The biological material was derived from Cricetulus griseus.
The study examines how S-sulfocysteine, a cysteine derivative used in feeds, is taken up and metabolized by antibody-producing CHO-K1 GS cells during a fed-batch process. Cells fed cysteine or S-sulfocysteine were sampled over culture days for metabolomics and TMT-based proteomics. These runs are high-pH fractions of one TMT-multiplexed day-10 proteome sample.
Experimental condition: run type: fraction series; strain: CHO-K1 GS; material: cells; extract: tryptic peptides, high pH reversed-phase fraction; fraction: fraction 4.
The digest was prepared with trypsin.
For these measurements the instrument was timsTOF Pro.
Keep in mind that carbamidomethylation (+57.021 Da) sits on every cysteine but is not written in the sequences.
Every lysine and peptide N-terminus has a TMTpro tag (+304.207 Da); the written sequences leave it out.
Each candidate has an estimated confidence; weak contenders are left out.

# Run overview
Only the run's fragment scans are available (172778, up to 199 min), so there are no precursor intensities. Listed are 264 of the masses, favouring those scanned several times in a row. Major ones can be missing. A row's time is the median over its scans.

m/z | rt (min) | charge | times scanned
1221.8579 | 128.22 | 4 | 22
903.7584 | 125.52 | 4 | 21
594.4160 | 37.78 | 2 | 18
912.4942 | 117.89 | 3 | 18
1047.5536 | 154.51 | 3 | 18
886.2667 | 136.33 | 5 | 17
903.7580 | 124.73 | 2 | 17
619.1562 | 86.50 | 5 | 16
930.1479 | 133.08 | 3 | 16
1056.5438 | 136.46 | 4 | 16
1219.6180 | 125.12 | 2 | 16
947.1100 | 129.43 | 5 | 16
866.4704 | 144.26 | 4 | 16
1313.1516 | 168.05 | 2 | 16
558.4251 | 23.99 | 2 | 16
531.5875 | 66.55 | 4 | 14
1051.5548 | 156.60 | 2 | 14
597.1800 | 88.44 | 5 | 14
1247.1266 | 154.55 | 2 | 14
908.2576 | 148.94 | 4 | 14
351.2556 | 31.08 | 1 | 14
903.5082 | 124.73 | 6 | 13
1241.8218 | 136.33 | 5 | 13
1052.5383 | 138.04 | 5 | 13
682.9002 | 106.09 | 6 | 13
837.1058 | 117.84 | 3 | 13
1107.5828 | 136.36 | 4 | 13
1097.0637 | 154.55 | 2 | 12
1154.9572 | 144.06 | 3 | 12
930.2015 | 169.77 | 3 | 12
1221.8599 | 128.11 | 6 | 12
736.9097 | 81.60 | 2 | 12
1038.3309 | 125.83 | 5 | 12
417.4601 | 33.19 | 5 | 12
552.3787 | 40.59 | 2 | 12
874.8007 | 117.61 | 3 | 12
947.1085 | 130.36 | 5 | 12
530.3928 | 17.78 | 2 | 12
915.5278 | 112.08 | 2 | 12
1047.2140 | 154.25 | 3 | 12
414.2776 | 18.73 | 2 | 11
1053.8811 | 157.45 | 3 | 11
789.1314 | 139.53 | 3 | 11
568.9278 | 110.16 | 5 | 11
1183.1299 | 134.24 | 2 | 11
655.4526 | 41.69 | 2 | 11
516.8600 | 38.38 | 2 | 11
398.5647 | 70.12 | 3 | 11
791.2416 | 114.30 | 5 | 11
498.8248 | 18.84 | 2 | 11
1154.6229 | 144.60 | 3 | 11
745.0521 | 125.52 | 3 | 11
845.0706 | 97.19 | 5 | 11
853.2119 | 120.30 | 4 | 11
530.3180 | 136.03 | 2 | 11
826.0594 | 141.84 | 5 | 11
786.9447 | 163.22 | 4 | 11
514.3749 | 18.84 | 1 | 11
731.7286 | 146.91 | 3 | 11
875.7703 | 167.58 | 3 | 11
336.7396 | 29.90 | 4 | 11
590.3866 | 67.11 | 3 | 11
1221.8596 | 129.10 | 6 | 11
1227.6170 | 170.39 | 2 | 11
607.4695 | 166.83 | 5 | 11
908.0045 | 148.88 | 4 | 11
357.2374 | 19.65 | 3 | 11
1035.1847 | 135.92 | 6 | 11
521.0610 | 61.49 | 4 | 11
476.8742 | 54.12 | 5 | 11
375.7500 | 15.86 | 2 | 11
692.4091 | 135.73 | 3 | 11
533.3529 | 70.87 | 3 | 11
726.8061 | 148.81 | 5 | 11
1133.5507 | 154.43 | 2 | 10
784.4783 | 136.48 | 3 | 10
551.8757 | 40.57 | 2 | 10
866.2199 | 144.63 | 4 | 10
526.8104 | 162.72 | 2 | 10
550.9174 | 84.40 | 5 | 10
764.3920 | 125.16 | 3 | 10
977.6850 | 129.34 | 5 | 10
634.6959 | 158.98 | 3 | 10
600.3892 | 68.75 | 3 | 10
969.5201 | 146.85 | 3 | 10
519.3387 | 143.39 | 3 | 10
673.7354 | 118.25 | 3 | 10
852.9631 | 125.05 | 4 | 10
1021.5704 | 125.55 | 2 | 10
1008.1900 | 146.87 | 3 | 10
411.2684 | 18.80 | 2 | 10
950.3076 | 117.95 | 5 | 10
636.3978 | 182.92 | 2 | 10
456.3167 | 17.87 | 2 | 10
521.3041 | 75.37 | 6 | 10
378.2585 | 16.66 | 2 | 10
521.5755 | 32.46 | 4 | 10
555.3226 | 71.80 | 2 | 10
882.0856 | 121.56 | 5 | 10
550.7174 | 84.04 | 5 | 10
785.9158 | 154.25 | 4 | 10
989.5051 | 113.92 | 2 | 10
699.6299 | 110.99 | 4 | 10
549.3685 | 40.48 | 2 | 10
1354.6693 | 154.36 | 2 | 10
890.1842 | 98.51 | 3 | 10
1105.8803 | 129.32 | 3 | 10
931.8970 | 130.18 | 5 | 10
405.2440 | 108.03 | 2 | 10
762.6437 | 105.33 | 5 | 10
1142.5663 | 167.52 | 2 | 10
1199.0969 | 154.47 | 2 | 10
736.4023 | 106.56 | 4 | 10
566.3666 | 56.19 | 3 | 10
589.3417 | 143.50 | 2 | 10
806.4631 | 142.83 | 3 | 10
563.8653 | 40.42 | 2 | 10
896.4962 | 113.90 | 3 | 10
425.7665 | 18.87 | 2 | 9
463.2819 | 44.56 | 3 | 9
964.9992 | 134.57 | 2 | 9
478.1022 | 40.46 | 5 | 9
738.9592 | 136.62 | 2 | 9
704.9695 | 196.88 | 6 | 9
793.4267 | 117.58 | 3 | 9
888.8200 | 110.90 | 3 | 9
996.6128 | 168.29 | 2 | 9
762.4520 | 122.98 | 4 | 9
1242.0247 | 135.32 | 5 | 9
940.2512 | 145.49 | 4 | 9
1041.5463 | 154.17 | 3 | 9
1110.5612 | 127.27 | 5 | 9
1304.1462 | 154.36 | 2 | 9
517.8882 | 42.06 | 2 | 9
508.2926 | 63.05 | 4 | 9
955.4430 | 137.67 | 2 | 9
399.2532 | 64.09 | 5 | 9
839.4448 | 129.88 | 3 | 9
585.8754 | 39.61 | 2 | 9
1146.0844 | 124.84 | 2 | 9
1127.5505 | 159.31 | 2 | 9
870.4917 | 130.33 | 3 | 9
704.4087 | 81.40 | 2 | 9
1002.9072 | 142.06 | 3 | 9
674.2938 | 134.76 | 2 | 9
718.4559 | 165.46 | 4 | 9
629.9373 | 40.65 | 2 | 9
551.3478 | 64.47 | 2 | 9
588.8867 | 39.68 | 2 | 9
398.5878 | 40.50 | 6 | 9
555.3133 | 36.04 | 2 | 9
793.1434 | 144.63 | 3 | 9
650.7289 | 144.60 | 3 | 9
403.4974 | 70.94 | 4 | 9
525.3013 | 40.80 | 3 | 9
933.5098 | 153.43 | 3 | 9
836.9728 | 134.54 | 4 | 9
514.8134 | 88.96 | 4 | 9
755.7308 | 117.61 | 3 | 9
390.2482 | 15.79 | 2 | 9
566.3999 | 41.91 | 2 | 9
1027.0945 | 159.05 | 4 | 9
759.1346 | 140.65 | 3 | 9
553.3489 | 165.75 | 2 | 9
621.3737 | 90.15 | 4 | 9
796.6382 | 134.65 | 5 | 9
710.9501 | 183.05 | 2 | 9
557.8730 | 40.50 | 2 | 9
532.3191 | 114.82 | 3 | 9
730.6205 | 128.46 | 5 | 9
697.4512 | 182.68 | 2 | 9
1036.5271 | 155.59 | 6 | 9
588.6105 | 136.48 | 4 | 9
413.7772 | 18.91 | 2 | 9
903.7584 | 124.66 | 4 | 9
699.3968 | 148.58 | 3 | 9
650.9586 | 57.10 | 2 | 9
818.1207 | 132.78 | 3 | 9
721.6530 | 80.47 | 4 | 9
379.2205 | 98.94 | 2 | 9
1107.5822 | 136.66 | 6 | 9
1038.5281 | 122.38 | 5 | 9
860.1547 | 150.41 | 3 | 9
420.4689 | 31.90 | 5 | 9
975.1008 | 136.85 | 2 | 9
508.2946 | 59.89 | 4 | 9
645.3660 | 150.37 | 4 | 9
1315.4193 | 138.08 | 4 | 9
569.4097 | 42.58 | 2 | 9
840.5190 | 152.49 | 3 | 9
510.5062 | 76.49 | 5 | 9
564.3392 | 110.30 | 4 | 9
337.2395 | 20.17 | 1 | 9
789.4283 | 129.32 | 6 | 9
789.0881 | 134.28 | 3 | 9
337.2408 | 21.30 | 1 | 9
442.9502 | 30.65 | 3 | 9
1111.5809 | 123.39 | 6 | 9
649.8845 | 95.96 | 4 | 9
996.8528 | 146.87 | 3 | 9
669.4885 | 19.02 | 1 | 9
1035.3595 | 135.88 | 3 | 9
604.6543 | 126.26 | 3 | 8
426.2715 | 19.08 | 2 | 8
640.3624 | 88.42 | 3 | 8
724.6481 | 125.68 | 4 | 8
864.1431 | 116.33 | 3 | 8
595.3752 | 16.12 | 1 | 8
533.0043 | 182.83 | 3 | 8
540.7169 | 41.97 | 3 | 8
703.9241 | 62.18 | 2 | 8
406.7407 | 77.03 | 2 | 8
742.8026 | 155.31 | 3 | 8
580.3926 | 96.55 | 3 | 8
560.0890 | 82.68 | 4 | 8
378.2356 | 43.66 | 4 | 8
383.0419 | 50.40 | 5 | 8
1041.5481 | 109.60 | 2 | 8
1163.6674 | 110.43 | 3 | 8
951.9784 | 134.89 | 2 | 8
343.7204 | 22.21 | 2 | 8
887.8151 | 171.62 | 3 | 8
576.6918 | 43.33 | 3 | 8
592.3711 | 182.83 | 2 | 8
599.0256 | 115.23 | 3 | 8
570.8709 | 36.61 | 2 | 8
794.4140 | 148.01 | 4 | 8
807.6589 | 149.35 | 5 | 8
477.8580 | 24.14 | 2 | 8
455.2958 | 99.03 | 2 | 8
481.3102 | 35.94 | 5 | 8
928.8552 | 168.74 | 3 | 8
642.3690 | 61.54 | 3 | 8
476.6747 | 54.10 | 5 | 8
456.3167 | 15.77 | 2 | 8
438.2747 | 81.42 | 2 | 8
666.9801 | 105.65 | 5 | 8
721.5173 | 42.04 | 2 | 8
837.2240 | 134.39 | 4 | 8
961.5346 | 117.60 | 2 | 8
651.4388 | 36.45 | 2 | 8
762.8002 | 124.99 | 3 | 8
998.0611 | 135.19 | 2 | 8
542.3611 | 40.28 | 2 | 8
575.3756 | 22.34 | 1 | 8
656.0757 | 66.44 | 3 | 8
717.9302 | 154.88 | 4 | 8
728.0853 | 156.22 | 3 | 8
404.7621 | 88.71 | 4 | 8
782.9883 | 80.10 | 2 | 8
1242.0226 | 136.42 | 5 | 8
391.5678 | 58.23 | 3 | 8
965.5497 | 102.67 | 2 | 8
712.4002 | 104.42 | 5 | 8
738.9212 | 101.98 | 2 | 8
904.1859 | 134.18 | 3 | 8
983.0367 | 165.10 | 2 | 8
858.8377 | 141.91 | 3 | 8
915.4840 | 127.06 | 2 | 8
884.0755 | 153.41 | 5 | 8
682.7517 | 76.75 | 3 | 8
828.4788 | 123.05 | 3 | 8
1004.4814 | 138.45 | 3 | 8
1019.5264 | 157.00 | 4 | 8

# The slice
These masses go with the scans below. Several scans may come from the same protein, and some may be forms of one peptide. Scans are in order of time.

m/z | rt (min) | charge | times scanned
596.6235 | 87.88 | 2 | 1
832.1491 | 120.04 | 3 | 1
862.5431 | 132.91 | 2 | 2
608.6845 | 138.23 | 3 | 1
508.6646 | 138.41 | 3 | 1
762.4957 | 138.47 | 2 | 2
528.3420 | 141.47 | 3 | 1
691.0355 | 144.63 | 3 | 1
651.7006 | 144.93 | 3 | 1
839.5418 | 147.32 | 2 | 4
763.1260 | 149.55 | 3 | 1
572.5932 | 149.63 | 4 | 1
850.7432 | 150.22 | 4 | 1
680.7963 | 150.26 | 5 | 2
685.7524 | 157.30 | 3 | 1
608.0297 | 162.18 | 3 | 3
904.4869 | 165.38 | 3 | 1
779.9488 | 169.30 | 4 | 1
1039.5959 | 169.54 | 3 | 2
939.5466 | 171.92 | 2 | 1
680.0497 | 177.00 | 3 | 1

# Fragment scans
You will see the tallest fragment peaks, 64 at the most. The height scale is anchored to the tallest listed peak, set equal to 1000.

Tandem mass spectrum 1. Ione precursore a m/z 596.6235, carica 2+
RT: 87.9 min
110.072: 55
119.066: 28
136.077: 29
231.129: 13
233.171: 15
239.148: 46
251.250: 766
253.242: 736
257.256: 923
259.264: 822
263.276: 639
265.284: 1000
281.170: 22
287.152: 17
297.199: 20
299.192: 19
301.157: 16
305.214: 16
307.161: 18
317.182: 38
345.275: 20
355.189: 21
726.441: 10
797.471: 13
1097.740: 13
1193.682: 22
Assigned peaks: nothing assigned
Proposed peptide: no confident match

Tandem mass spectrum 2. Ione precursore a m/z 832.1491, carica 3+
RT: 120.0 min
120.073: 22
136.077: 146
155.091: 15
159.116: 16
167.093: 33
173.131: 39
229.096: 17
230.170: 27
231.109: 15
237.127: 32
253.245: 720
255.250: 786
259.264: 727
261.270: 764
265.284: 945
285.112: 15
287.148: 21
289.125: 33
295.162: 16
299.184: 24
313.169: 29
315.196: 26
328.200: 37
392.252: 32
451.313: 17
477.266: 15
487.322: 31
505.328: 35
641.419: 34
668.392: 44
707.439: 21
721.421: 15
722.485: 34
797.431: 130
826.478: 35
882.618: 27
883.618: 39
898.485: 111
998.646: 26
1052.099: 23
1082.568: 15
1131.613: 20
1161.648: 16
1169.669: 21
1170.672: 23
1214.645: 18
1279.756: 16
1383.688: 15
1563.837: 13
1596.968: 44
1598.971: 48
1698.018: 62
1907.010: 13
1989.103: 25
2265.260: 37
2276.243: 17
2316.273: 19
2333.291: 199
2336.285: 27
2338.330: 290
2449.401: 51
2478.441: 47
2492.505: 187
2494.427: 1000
Assigned peaks:
- 451.313: y1 +K
- 883.618: y2 +K
- 998.646: y3 +D
- 1596.968: y8
- 1052.099: y12++
- 392.252: b1 +S
- 505.328: b2 +L
- 898.485: b5 +ETY
- 487.322: b2-H2O
- 826.478: precursor-NH3+++
- 2494.427: precursor
- 136.077: Y immonium
Proposed peptide: SLETYERLEADKK - likely; SLEYTERLEADKK - unlikely
The peaks leave doubt about the order of one residue pair.

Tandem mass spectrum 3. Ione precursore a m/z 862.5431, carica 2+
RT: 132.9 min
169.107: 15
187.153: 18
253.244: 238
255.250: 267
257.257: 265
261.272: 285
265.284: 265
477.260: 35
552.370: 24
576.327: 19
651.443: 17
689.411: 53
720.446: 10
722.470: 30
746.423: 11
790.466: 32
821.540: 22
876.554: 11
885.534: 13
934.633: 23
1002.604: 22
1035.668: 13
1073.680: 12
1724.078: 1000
Assigned peaks:
- 552.370: y2 +TK
- 651.443: y3 +V
- 722.470: y4 +A
- 821.540: y5 +V
- 934.633: y6 +I
- 1035.668: y7 +T
- 477.260: b2 +GD
- 576.327: b3 +V
- 689.411: b4 +L
- 790.466: b5 +T
- 1002.604: b7 +IV
- 885.534: b6-H2O
- 1724.078: precursor
Proposed peptide: GDVLTIVAVTK - probable

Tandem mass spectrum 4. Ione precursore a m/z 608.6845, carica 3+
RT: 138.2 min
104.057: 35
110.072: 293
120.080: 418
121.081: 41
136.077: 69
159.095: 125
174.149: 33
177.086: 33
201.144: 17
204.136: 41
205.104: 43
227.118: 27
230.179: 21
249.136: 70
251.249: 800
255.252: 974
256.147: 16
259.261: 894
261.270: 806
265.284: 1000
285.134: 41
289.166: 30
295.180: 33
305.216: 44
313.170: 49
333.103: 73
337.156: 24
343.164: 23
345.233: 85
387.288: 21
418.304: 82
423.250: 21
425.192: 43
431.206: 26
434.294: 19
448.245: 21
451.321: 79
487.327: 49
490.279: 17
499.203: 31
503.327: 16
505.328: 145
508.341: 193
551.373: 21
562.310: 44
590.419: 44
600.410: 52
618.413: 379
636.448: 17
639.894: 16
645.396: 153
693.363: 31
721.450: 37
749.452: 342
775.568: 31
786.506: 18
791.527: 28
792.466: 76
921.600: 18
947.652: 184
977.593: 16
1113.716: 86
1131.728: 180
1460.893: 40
Assigned peaks:
- 451.321: y1 +K
- 508.341: y2 +G
- 645.396: y3 +H
- 792.466: y4 +F
- 505.328: b2 +LS
- 618.413: b3 +L
- 749.452: b4 +M
- 434.294: y1-NH3
- 600.410: b3-H2O
- 590.419: a3
- 431.206: internal PWF
- 110.072: H immonium
- 120.080: F immonium
- 305.216: whole tag
Proposed peptide: LSLMPWFHGK - confident

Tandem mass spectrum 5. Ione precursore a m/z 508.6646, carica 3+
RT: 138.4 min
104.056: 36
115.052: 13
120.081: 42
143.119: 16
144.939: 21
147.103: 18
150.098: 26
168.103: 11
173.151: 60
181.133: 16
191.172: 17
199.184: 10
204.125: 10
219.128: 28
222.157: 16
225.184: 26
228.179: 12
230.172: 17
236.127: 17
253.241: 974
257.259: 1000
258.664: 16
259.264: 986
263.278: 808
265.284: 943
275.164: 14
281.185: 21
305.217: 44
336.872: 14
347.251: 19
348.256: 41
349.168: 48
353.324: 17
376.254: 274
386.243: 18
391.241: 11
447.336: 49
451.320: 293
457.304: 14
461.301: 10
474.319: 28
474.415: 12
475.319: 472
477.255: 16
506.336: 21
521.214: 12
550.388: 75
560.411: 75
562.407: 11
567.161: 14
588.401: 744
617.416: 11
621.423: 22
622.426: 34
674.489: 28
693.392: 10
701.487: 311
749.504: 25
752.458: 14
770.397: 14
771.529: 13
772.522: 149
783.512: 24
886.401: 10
Assigned peaks:
- 451.320: y1 +K
- 550.388: y2 +V
- 621.423: y3 +A
- 752.458: y4 +M
- 376.254: b1 +A
- 475.319: b2 +V
- 588.401: b3 +L
- 701.487: b4 +L
- 772.522: b5 +A
- 457.304: b2-H2O
- 348.256: a1
- 560.411: a3
Proposed peptide: AVLLAMAVK - confident

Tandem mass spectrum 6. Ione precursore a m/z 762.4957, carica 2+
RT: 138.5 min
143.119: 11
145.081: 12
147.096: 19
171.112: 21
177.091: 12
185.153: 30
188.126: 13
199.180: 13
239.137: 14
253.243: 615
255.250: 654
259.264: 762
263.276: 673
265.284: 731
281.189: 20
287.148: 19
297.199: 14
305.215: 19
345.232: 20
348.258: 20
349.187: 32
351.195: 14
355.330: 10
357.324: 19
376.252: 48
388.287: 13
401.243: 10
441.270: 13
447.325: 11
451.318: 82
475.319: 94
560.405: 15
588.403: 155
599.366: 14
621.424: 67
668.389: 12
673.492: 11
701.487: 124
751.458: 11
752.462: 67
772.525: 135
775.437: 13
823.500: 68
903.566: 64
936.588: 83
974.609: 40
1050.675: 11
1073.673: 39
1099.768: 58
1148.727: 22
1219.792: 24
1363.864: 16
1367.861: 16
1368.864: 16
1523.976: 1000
The same neutral mass as scan 5, in a different charge state and at about the same time. Recurring here: scan 5's b1, b2, b3, b4, b5, y1, y3 and y4.
Assigned peaks:
- 451.318: y1 +K
- 621.424: y3 +AV
- 752.462: y4 +M
- 823.500: y5 +A
- 936.588: y6 +L
- 1148.727: y8 +VL
- 376.252: b1 +A
- 475.319: b2 +V
- 588.403: b3 +L
- 701.487: b4 +L
- 772.525: b5 +A
- 903.566: b6 +M
- 974.609: b7 +A
- 1073.673: b8 +V
- 348.258: a1
- 447.325: a2
- 560.405: a3
- 673.492: a4
- 1523.976: precursor
- 305.215: whole tag
Proposed peptide: AVLLAMAVK - confident

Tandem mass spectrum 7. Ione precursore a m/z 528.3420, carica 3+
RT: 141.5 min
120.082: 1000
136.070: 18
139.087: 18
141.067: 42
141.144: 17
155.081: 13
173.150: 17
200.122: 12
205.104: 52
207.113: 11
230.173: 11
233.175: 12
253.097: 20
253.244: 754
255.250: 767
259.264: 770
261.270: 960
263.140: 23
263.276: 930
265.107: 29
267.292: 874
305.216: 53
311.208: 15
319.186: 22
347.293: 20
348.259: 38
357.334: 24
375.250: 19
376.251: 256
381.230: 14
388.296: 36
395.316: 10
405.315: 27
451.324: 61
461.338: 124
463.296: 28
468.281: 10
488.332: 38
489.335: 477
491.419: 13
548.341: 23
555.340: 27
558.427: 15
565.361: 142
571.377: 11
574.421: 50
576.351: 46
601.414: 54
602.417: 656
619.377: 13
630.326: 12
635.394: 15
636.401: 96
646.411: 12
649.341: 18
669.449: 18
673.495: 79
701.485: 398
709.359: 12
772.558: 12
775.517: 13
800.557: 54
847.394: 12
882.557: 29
Assigned peaks:
- 451.324: y1 +K
- 565.361: y2 +N
- 636.401: y3 +A
- 376.251: b1 +A
- 489.335: b2 +I
- 602.417: b3 +L
- 701.485: b4 +V
- 800.557: b5 +V
- 548.341: y2-NH3
- 619.377: y3-NH3
- 348.259: a1
- 461.338: a2
- 574.421: a3
- 673.495: a4
- 772.558: a5
- 120.082: F immonium
- 305.216: whole tag
Proposed peptide: AILVVFANK - confident

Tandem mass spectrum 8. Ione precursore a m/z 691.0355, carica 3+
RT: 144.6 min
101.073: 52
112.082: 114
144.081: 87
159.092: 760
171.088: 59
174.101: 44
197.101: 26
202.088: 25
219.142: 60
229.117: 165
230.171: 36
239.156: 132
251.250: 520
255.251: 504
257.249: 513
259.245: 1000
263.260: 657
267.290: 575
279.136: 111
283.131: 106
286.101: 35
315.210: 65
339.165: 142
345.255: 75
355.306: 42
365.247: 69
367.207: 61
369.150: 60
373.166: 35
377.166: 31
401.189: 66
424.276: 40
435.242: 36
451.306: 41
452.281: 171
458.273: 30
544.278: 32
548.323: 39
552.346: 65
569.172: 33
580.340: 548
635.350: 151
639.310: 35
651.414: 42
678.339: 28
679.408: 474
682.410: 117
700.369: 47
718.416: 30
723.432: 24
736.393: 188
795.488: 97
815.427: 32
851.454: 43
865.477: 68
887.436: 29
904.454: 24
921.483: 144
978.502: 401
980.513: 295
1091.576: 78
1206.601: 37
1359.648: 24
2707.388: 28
Assigned peaks:
- 279.136: y2 +PY
- 435.242: y3 +R
- 548.323: y4 +I
- 635.350: y5 +S
- 736.393: y6 +T
- 921.483: y8 +GQ
- 978.502: y9 +G
- 1091.576: y10 +L
- 1206.601: y11 +D
- 452.281: b1 +F
- 580.340: b2 +Q
- 679.408: b3 +V
- 865.477: b4 +W
- 980.513: b5 +D
- 904.454: y8-NH3
- 552.346: a2
- 651.414: a3
- 458.273: internal TSIR
- 159.092: W immonium
Proposed peptide: FQVWDLGGQTSIRPY - confident

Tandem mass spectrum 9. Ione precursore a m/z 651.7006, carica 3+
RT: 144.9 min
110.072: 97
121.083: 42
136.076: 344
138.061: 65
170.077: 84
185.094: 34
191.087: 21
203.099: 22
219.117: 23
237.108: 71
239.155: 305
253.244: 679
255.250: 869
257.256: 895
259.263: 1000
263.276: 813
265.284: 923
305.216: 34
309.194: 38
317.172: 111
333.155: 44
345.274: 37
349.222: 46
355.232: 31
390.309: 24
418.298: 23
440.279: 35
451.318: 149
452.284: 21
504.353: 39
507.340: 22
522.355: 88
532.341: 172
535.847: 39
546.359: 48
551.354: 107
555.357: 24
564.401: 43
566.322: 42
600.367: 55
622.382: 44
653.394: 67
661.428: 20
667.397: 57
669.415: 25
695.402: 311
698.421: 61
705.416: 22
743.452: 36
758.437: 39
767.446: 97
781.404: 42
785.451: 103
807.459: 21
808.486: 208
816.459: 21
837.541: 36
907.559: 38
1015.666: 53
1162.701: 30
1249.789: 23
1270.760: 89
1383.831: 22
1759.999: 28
Assigned peaks:
- 451.318: y1 +K
- 522.355: y2 +A
- 653.394: y3 +M
- 816.459: y4 +Y
- 532.341: b3 +GGL
- 695.402: b4 +Y
- 808.486: b5 +I
- 907.559: b6 +V
- 136.076: Y immonium
- 305.216: whole tag
Proposed peptide: GGLYIVTEYMAK - probable

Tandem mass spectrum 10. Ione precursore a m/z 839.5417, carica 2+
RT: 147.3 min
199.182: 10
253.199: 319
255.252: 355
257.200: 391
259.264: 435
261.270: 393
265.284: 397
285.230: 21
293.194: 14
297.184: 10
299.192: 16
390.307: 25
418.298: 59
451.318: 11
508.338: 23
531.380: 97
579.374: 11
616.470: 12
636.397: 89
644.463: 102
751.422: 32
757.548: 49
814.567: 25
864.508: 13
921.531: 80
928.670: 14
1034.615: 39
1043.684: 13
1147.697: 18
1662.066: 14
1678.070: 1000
Assigned peaks:
- 451.318: y1 +K
- 508.338: y2 +G
- 579.374: y3 +A
- 636.397: y4 +G
- 751.422: y5 +D
- 864.508: y6 +L
- 921.531: y7 +G
- 1034.615: y8 +L
- 1147.697: y9 +I
- 418.298: b1 +I
- 531.380: b2 +L
- 644.463: b3 +I
- 757.548: b4 +L
- 814.567: b5 +G
- 390.307: a1
- 616.470: a3
- 1678.070: precursor
Proposed peptide: ILILGLDGAGK - confident

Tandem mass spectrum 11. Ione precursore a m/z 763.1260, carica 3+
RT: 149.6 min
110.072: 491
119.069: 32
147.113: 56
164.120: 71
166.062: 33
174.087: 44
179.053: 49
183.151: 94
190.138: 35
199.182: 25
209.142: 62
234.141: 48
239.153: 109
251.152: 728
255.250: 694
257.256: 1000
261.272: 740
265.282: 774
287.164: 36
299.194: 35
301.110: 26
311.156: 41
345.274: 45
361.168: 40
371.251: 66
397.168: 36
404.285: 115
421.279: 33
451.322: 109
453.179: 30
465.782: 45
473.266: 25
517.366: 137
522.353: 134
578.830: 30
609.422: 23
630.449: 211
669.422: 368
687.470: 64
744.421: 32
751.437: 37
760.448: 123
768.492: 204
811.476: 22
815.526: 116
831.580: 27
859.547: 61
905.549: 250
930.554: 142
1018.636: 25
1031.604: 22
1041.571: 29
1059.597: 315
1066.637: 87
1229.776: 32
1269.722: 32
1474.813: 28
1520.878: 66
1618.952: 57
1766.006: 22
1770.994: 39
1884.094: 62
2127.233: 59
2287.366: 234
Assigned peaks:
- 451.322: y1 +K
- 522.353: y2 +A
- 669.422: y3 +F
- 768.492: y4 +V
- 905.549: y5 +H
- 1018.636: y6 +I
- 1770.994: y13
- 1884.094: y14 +L
- 404.285: b1 +V
- 517.366: b2 +L
- 630.449: b3 +L
- 687.470: b4 +G
- 815.526: b5 +Q
- 930.554: b6 +D
- 1059.597: b7 +E
- 1269.722: b9 +PL
- 760.448: b11++ +IH
- 1618.952: b12 +V
- 1766.006: b13 +F
- 1041.571: b7-H2O
- 751.437: b11-H2O++
- 1031.604: a7
- 2287.366: precursor
- 110.072: H immonium
Proposed peptide: VLLGQDEPLIHVFAK - confident

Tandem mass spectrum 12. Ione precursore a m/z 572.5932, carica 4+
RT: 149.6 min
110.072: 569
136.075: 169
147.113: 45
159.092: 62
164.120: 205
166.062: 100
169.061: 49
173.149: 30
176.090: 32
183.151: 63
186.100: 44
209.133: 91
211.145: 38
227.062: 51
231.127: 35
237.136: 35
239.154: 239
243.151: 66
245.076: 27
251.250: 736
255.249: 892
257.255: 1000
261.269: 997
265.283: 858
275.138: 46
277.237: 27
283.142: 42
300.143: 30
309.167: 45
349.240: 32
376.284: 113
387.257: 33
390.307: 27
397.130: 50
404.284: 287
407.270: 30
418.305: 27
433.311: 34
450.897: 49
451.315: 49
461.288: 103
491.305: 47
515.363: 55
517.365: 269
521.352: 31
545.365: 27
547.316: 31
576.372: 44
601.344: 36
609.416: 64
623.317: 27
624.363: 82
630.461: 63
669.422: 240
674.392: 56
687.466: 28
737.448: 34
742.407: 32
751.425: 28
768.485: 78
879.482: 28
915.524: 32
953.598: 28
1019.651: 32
Same neutral mass as scan 11, in a different charge state and at about the same time. Recurring here: scan 11's b1, b2, b3, b4, y1, y3 and y4.
Assigned peaks:
- 451.315: y1 +K
- 669.422: y3 +FA
- 768.485: y4 +V
- 404.284: b1 +V
- 517.365: b2 +L
- 630.461: b3 +L
- 687.466: b4 +G
- 751.425: b11-H2O++
- 376.284: a1
- 110.072: H immonium
Proposed peptide: VLLGQDEPLIHVFAK - probable

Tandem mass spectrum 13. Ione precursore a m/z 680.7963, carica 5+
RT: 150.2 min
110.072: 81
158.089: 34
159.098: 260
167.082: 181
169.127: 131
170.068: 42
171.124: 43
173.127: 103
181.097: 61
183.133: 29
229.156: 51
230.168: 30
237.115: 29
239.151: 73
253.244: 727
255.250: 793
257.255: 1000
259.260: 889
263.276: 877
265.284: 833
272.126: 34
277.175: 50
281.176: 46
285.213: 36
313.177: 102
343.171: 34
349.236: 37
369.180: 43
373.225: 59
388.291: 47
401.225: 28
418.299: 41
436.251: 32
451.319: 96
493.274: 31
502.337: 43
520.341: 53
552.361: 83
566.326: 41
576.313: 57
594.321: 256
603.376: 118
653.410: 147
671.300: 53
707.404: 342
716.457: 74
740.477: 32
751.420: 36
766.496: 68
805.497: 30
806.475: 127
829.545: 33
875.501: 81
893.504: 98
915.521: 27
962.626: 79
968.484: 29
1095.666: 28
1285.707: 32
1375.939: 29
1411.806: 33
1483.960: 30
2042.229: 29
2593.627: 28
Assigned peaks:
- 451.319: y1 +K
- 552.361: y2 +T
- 653.410: y3 +T
- 766.496: y4 +L
- 962.626: y6 +PV
- 436.251: b1 +M
- 493.274: b2 +G
- 594.321: b3 +T
- 707.404: b4 +L
- 806.475: b5 +V
- 893.504: b6 +S
- 576.313: b3-H2O
- 875.501: b6-H2O
- 566.326: a3
Proposed peptide: MGTLVSLEPSSVANDISKPVLTTK - probable

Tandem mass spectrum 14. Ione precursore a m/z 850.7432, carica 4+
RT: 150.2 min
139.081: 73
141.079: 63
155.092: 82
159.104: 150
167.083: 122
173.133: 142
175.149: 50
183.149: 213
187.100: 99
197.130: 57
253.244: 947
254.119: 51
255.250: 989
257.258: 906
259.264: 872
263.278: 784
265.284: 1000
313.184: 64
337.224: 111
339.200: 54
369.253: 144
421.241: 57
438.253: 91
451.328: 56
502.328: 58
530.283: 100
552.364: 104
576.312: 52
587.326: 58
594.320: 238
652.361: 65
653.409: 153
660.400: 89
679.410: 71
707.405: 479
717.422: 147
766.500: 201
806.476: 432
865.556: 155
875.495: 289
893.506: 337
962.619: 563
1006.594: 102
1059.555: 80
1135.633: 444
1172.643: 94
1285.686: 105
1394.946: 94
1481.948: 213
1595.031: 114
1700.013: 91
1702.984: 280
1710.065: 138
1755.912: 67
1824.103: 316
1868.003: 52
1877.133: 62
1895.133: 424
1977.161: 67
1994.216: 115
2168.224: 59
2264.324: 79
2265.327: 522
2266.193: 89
The same neutral mass as scan 13, at another charge and at about the same time. Shared peaks include scan 13's b4, b5, b6, y1, y2, y3, y4 and y6.
Assigned peaks:
- 451.328: y1 +K
- 552.364: y2 +T
- 653.409: y3 +T
- 766.500: y4 +L
- 865.556: y5 +V
- 962.619: y6 +P
- 1481.948: y8 +SK
- 1595.031: y9 +I
- 1710.065: y10 +D
- 1824.103: y11 +N
- 1895.133: y12 +A
- 1994.216: y13 +V
- 2265.327: y16 +PSS
- 594.320: b3 +MGT
- 707.405: b4 +L
- 806.476: b5 +V
- 893.506: b6 +S
- 1006.594: b7 +L
- 1135.633: b8 +E
- 1877.133: y12-H2O
- 1977.161: y13-NH3
- 576.312: b3-H2O
- 875.495: b6-H2O
- 679.410: a4
Proposed peptide: MGTLVSLEPSSVANDISKPVLTTK - confident

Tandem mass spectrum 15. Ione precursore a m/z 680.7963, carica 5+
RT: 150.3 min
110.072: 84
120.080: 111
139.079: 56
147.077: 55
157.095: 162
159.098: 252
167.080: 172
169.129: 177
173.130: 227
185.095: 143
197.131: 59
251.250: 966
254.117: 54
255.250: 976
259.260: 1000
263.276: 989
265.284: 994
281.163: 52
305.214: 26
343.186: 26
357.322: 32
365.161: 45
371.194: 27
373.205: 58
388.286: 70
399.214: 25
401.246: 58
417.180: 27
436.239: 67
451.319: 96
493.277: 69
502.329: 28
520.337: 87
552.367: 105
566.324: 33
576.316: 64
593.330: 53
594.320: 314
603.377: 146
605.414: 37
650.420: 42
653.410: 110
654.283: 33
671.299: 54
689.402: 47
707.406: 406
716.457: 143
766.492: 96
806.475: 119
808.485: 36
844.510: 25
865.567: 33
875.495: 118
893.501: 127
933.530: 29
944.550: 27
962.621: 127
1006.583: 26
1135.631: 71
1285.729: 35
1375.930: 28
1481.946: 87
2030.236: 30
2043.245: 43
The same precursor as scan 13 and at about the same time. Shared peaks include scan 13's b4, b5, b6, y1, y2, y3, y4 and y6.
Assigned peaks:
- 451.319: y1 +K
- 552.367: y2 +T
- 653.410: y3 +T
- 766.492: y4 +L
- 865.567: y5 +V
- 962.621: y6 +P
- 1481.946: y8 +SK
- 493.277: b2 +MG
- 594.320: b3 +T
- 707.406: b4 +L
- 806.475: b5 +V
- 893.501: b6 +S
- 1006.583: b7 +L
- 1135.631: b8 +E
- 576.316: b3-H2O
- 689.402: b4-H2O
- 875.495: b6-H2O
- 566.324: a3
- 371.194: internal PSSV
- 716.457: internal SKPV
- 305.214: whole tag
Proposed peptide: MGTLVSLEPSSVANDISKPVLTTK - confident

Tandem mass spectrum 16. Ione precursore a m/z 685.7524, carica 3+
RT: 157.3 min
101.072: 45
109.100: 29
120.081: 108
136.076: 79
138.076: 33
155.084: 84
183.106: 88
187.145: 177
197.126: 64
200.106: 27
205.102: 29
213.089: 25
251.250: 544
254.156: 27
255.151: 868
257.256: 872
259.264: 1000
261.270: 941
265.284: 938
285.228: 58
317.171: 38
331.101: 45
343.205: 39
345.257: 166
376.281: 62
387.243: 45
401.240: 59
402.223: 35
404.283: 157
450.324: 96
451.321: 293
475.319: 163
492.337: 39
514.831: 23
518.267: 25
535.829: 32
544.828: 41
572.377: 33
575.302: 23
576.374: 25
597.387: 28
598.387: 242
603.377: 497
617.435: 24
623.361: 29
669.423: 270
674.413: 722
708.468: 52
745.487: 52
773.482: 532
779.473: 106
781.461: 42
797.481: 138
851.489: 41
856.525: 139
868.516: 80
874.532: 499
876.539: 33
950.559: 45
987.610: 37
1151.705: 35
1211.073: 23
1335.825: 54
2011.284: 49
Assigned peaks:
- 451.321: y1 +K
- 598.387: y2 +F
- 669.423: y3 +A
- 797.481: y4 +Q
- 868.516: y5 +A
- 404.283: b1 +V
- 475.319: b2 +A
- 603.377: b3 +Q
- 674.413: b4 +A
- 773.482: b5 +V
- 874.532: b6 +T
- 987.610: b7 +L
- 779.473: y4-H2O
- 851.489: y5-NH3
- 950.559: y6-NH3
- 856.525: b6-H2O
- 745.487: a5
- 101.072: Q immonium
- 120.081: F immonium
Proposed peptide: VAQAVTLTVAQAFK - confident

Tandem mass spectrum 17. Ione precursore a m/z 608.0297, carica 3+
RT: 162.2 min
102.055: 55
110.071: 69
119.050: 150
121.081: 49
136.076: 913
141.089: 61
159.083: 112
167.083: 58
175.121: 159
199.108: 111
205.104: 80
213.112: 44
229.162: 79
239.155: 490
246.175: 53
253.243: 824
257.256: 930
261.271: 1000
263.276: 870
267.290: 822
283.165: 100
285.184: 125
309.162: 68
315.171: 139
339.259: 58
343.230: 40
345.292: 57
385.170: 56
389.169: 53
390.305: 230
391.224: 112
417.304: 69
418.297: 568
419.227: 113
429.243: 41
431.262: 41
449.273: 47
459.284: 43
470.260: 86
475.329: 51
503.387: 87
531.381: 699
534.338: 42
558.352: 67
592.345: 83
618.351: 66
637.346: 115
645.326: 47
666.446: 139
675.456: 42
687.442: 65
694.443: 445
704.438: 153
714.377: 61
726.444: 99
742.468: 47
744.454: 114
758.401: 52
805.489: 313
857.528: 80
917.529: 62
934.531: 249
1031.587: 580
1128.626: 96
Assigned peaks:
- 175.121: y1 +R
- 534.338: y4 +FLV
- 704.438: y6 +GL
- 805.489: y7 +T
- 934.531: y8 +E
- 1031.587: y9 +P
- 418.297: b1 +L
- 531.381: b2 +L
- 694.443: b3 +Y
- 637.346: y11-H2O++
- 390.305: a1
- 503.387: a2
- 666.446: a3
- 385.170: internal PETG
- 419.227: internal TGLF
- 431.262: internal GLFL
- 645.326: internal PETGLF
- 102.055: E immonium
- 136.076: Y immonium
Proposed peptide: LLYPPETGLFLVR - confident

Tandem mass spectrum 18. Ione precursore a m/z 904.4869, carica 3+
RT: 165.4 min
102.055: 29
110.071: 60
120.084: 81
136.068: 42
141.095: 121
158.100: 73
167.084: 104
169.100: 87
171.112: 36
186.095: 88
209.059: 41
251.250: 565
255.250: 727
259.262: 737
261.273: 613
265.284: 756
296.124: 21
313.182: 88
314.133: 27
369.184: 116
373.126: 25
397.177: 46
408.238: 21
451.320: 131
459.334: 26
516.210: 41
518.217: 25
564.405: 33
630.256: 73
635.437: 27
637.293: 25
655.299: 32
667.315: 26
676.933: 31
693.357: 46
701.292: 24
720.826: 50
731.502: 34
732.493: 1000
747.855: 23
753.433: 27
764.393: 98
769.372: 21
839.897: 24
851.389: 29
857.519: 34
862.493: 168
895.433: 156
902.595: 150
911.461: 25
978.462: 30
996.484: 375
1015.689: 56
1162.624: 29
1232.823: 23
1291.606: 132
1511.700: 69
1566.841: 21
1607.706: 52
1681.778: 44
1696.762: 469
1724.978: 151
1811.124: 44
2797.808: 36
Assigned peaks:
- 451.320: y1 +K
- 564.405: y2 +L
- 635.437: y3 +A
- 732.493: y4 +P
- 902.595: y6 +GL
- 1015.689: y7 +L
- 693.357: b3 +MEQ
- 764.393: b4 +A
- 895.433: b5 +M
- 996.484: b6 +T
- 1511.700: b11
- 1696.762: b13 +NA
- 978.462: b6-H2O
- 1291.606: b9-H2O
- 1607.706: b12-H2O
- 296.124: internal PSE-H2O
- 314.133: internal PSE
- 516.210: internal PSEMA
- 630.256: internal PSEMAN
- 102.055: E immonium
Proposed peptide: MEQAMTPSEMANALGLPALK - confident

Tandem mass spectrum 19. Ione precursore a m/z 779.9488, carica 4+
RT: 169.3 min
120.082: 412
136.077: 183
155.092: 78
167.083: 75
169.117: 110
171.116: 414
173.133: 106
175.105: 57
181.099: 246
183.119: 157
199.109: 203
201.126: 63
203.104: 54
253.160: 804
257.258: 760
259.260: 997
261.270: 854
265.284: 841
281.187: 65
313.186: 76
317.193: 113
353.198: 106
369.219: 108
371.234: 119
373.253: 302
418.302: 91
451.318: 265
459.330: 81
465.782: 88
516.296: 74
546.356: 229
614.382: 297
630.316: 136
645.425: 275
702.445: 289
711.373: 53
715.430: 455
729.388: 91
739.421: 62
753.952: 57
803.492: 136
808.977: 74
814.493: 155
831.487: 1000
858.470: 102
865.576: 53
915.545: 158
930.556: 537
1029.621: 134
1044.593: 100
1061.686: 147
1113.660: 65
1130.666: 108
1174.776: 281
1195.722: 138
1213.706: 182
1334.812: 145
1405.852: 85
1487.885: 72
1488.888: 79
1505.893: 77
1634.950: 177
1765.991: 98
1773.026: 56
Assigned peaks:
- 451.318: y1 +K
- 614.382: y2 +Y
- 715.430: y3 +T
- 814.493: y4 +V
- 915.545: y5 +T
- 1044.593: y6 +E
- 418.302: b1 +L
- 546.356: b2 +Q
- 645.425: b3 +V
- 702.445: b4 +G
- 831.487: b5 +E
- 930.556: b6 +V
- 1029.621: b7 +V
- 1130.666: b8 +T
- 1213.706: b9-H2O
- 803.492: a5
- 120.082: F immonium
- 136.077: Y immonium
Proposed peptide: LQVGEVVTTIPTIGFNVETVTYK - confident

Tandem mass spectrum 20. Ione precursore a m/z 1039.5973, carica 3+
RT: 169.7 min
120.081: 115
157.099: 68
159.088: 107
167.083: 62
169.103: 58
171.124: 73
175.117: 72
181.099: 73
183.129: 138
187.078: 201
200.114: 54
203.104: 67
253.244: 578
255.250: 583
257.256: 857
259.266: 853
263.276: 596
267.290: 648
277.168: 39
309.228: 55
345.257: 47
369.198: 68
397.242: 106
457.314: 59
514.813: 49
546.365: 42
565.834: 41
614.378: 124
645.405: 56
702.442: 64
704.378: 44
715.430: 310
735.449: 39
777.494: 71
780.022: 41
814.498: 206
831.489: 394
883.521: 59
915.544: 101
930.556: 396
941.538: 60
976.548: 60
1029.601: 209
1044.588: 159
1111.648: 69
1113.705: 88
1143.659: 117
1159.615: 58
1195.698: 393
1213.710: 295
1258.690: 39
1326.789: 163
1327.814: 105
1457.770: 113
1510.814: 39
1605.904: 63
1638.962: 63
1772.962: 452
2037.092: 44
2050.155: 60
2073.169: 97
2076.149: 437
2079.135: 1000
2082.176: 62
The same neutral mass as scan 19, in a different charge state and at about the same time. The peaks in common include scan 19's b4, b5, b6, y2, y3, y4, y5 and y6.
Assigned peaks:
- 614.378: y2 +YK
- 715.430: y3 +T
- 814.498: y4 +V
- 915.544: y5 +T
- 1044.588: y6 +E
- 1143.659: y7 +V
- 1772.962: y13
- 702.442: b4
- 831.489: b5 +E
- 930.556: b6 +V
- 2073.169: b17
- 1213.710: b9-H2O
- 1326.789: b10-H2O
- 1638.962: b13-NH3
- 120.081: F immonium
Proposed peptide: LQVGEVVTTIPTIGFNVETVTYK - confident

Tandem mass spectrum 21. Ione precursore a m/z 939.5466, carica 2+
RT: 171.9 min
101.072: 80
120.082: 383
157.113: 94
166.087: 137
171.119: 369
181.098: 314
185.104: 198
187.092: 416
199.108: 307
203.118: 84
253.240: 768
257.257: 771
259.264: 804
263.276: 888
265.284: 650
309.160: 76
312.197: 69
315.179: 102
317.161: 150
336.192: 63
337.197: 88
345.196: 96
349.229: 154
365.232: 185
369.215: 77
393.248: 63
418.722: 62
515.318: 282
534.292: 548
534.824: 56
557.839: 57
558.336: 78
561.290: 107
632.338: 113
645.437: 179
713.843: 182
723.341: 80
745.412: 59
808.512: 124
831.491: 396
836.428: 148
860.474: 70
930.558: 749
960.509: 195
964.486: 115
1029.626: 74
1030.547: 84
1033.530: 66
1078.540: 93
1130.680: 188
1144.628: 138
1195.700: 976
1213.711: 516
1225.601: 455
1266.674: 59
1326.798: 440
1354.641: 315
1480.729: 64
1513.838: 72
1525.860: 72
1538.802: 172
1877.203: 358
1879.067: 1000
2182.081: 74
Relative to scan 19, the neutral mass is about 1238.69 Da lighter. Recurring here: scan 19's b5, b6, b7 and b8.
Assigned peaks:
- 166.087: y1 +F
- 336.192: y3 +IG
- 534.292: y5 +PT
- 831.491: b5
- 930.558: b6 +V
- 1029.626: b7 +V
- 1130.680: b8 +T
- 1213.711: b9-H2O
- 1326.798: b10-H2O
- 369.215: internal PTIG
- 101.072: Q immonium
- 120.082: F immonium
Proposed peptide: LQVGEVVTTIPTIGF - confident

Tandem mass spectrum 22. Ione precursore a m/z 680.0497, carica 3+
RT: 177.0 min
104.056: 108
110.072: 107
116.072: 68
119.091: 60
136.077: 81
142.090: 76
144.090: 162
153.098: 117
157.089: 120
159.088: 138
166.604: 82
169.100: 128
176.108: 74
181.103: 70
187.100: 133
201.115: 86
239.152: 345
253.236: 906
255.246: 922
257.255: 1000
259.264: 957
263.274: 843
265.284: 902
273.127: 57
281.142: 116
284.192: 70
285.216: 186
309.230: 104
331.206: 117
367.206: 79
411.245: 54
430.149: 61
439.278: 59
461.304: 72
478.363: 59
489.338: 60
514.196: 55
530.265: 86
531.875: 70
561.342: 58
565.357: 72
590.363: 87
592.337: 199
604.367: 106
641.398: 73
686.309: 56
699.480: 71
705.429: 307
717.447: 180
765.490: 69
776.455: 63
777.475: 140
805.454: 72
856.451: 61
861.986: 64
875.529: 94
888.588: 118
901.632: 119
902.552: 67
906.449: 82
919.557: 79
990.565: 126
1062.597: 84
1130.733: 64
Assigned peaks: nothing assigned
Proposed peptide: no confident match

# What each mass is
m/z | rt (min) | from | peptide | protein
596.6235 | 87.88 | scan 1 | no label | -
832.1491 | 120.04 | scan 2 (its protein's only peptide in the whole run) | SLETYERLEADKK (uncertain) | Vacuolar protein sorting-associated protein 72 homolog (G3H2Z5), if the peptide is right (rests on one peptide)
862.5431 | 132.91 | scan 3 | GDVLTIVAVTK | Tyrosine-protein kinase (A0A061I6D6)
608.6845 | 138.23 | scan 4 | LSLMPWFHGK | Tyrosine-protein kinase (A0A061I6D6)
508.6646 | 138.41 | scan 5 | AVLLAMAVK | Transmembrane protein (A0A061I2J5)
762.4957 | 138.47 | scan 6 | AVLLAMAVK | Transmembrane protein (A0A061I2J5)
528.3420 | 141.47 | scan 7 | AILVVFANK | Arl1
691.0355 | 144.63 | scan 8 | FQVWDLGGQTSIRPY | Arl1
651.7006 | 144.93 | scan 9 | GGLYIVTEYMAK | Tyrosine-protein kinase (A0A061I6D6)
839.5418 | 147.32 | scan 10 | ILILGLDGAGK | Arl1
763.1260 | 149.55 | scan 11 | VLLGQDEPLIHVFAK | Transmembrane protein (A0A061I2J5)
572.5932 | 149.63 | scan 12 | VLLGQDEPLIHVFAK | Transmembrane protein (A0A061I2J5)
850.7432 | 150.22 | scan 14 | MGTLVSLEPSSVANDISKPVLTTK | Transmembrane protein (A0A061I2J5)
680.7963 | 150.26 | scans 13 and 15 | MGTLVSLEPSSVANDISKPVLTTK | Transmembrane protein (A0A061I2J5)
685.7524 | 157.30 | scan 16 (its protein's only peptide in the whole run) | VAQAVTLTVAQAFK | Ldlrap1 (rests on one peptide)
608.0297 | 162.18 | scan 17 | LLYPPETGLFLVR | Tyrosine-protein kinase (A0A061I6D6)
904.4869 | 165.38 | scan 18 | MEQAMTPSEMANALGLPALK | Arl1
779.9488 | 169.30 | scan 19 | LQVGEVVTTIPTIGFNVETVTYK | Arl1
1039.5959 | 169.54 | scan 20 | LQVGEVVTTIPTIGFNVETVTYK | Arl1
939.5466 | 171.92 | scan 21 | LQVGEVVTTIPTIGF | Arl1
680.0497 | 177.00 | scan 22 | no label | -

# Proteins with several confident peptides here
- Scans 3, 4, 9 and 17: 4 peptides of Tyrosine-protein kinase (H671_4g12562, A0A061I6D6). These scans cover residues 53-63, 97-106, 115-127 and 280-291 of its 952 residues.
- Scans 5, 6, 11, 12, 13, 14 and 15: 3 peptides of Transmembrane protein (H671_4g13125, A0A061I2J5). These scans cover residues 42-80 and 94-102 of its 475 residues.
- Scans 7, 8, 10, 18, 19, 20 and 21: 6 peptides of ADP-ribosylation factor-like protein 1 (Arl1, A0A8C2LS51). These scans cover residues 40-50, 57-79, 83-97, 139-147 and 150-169 of its 201 residues.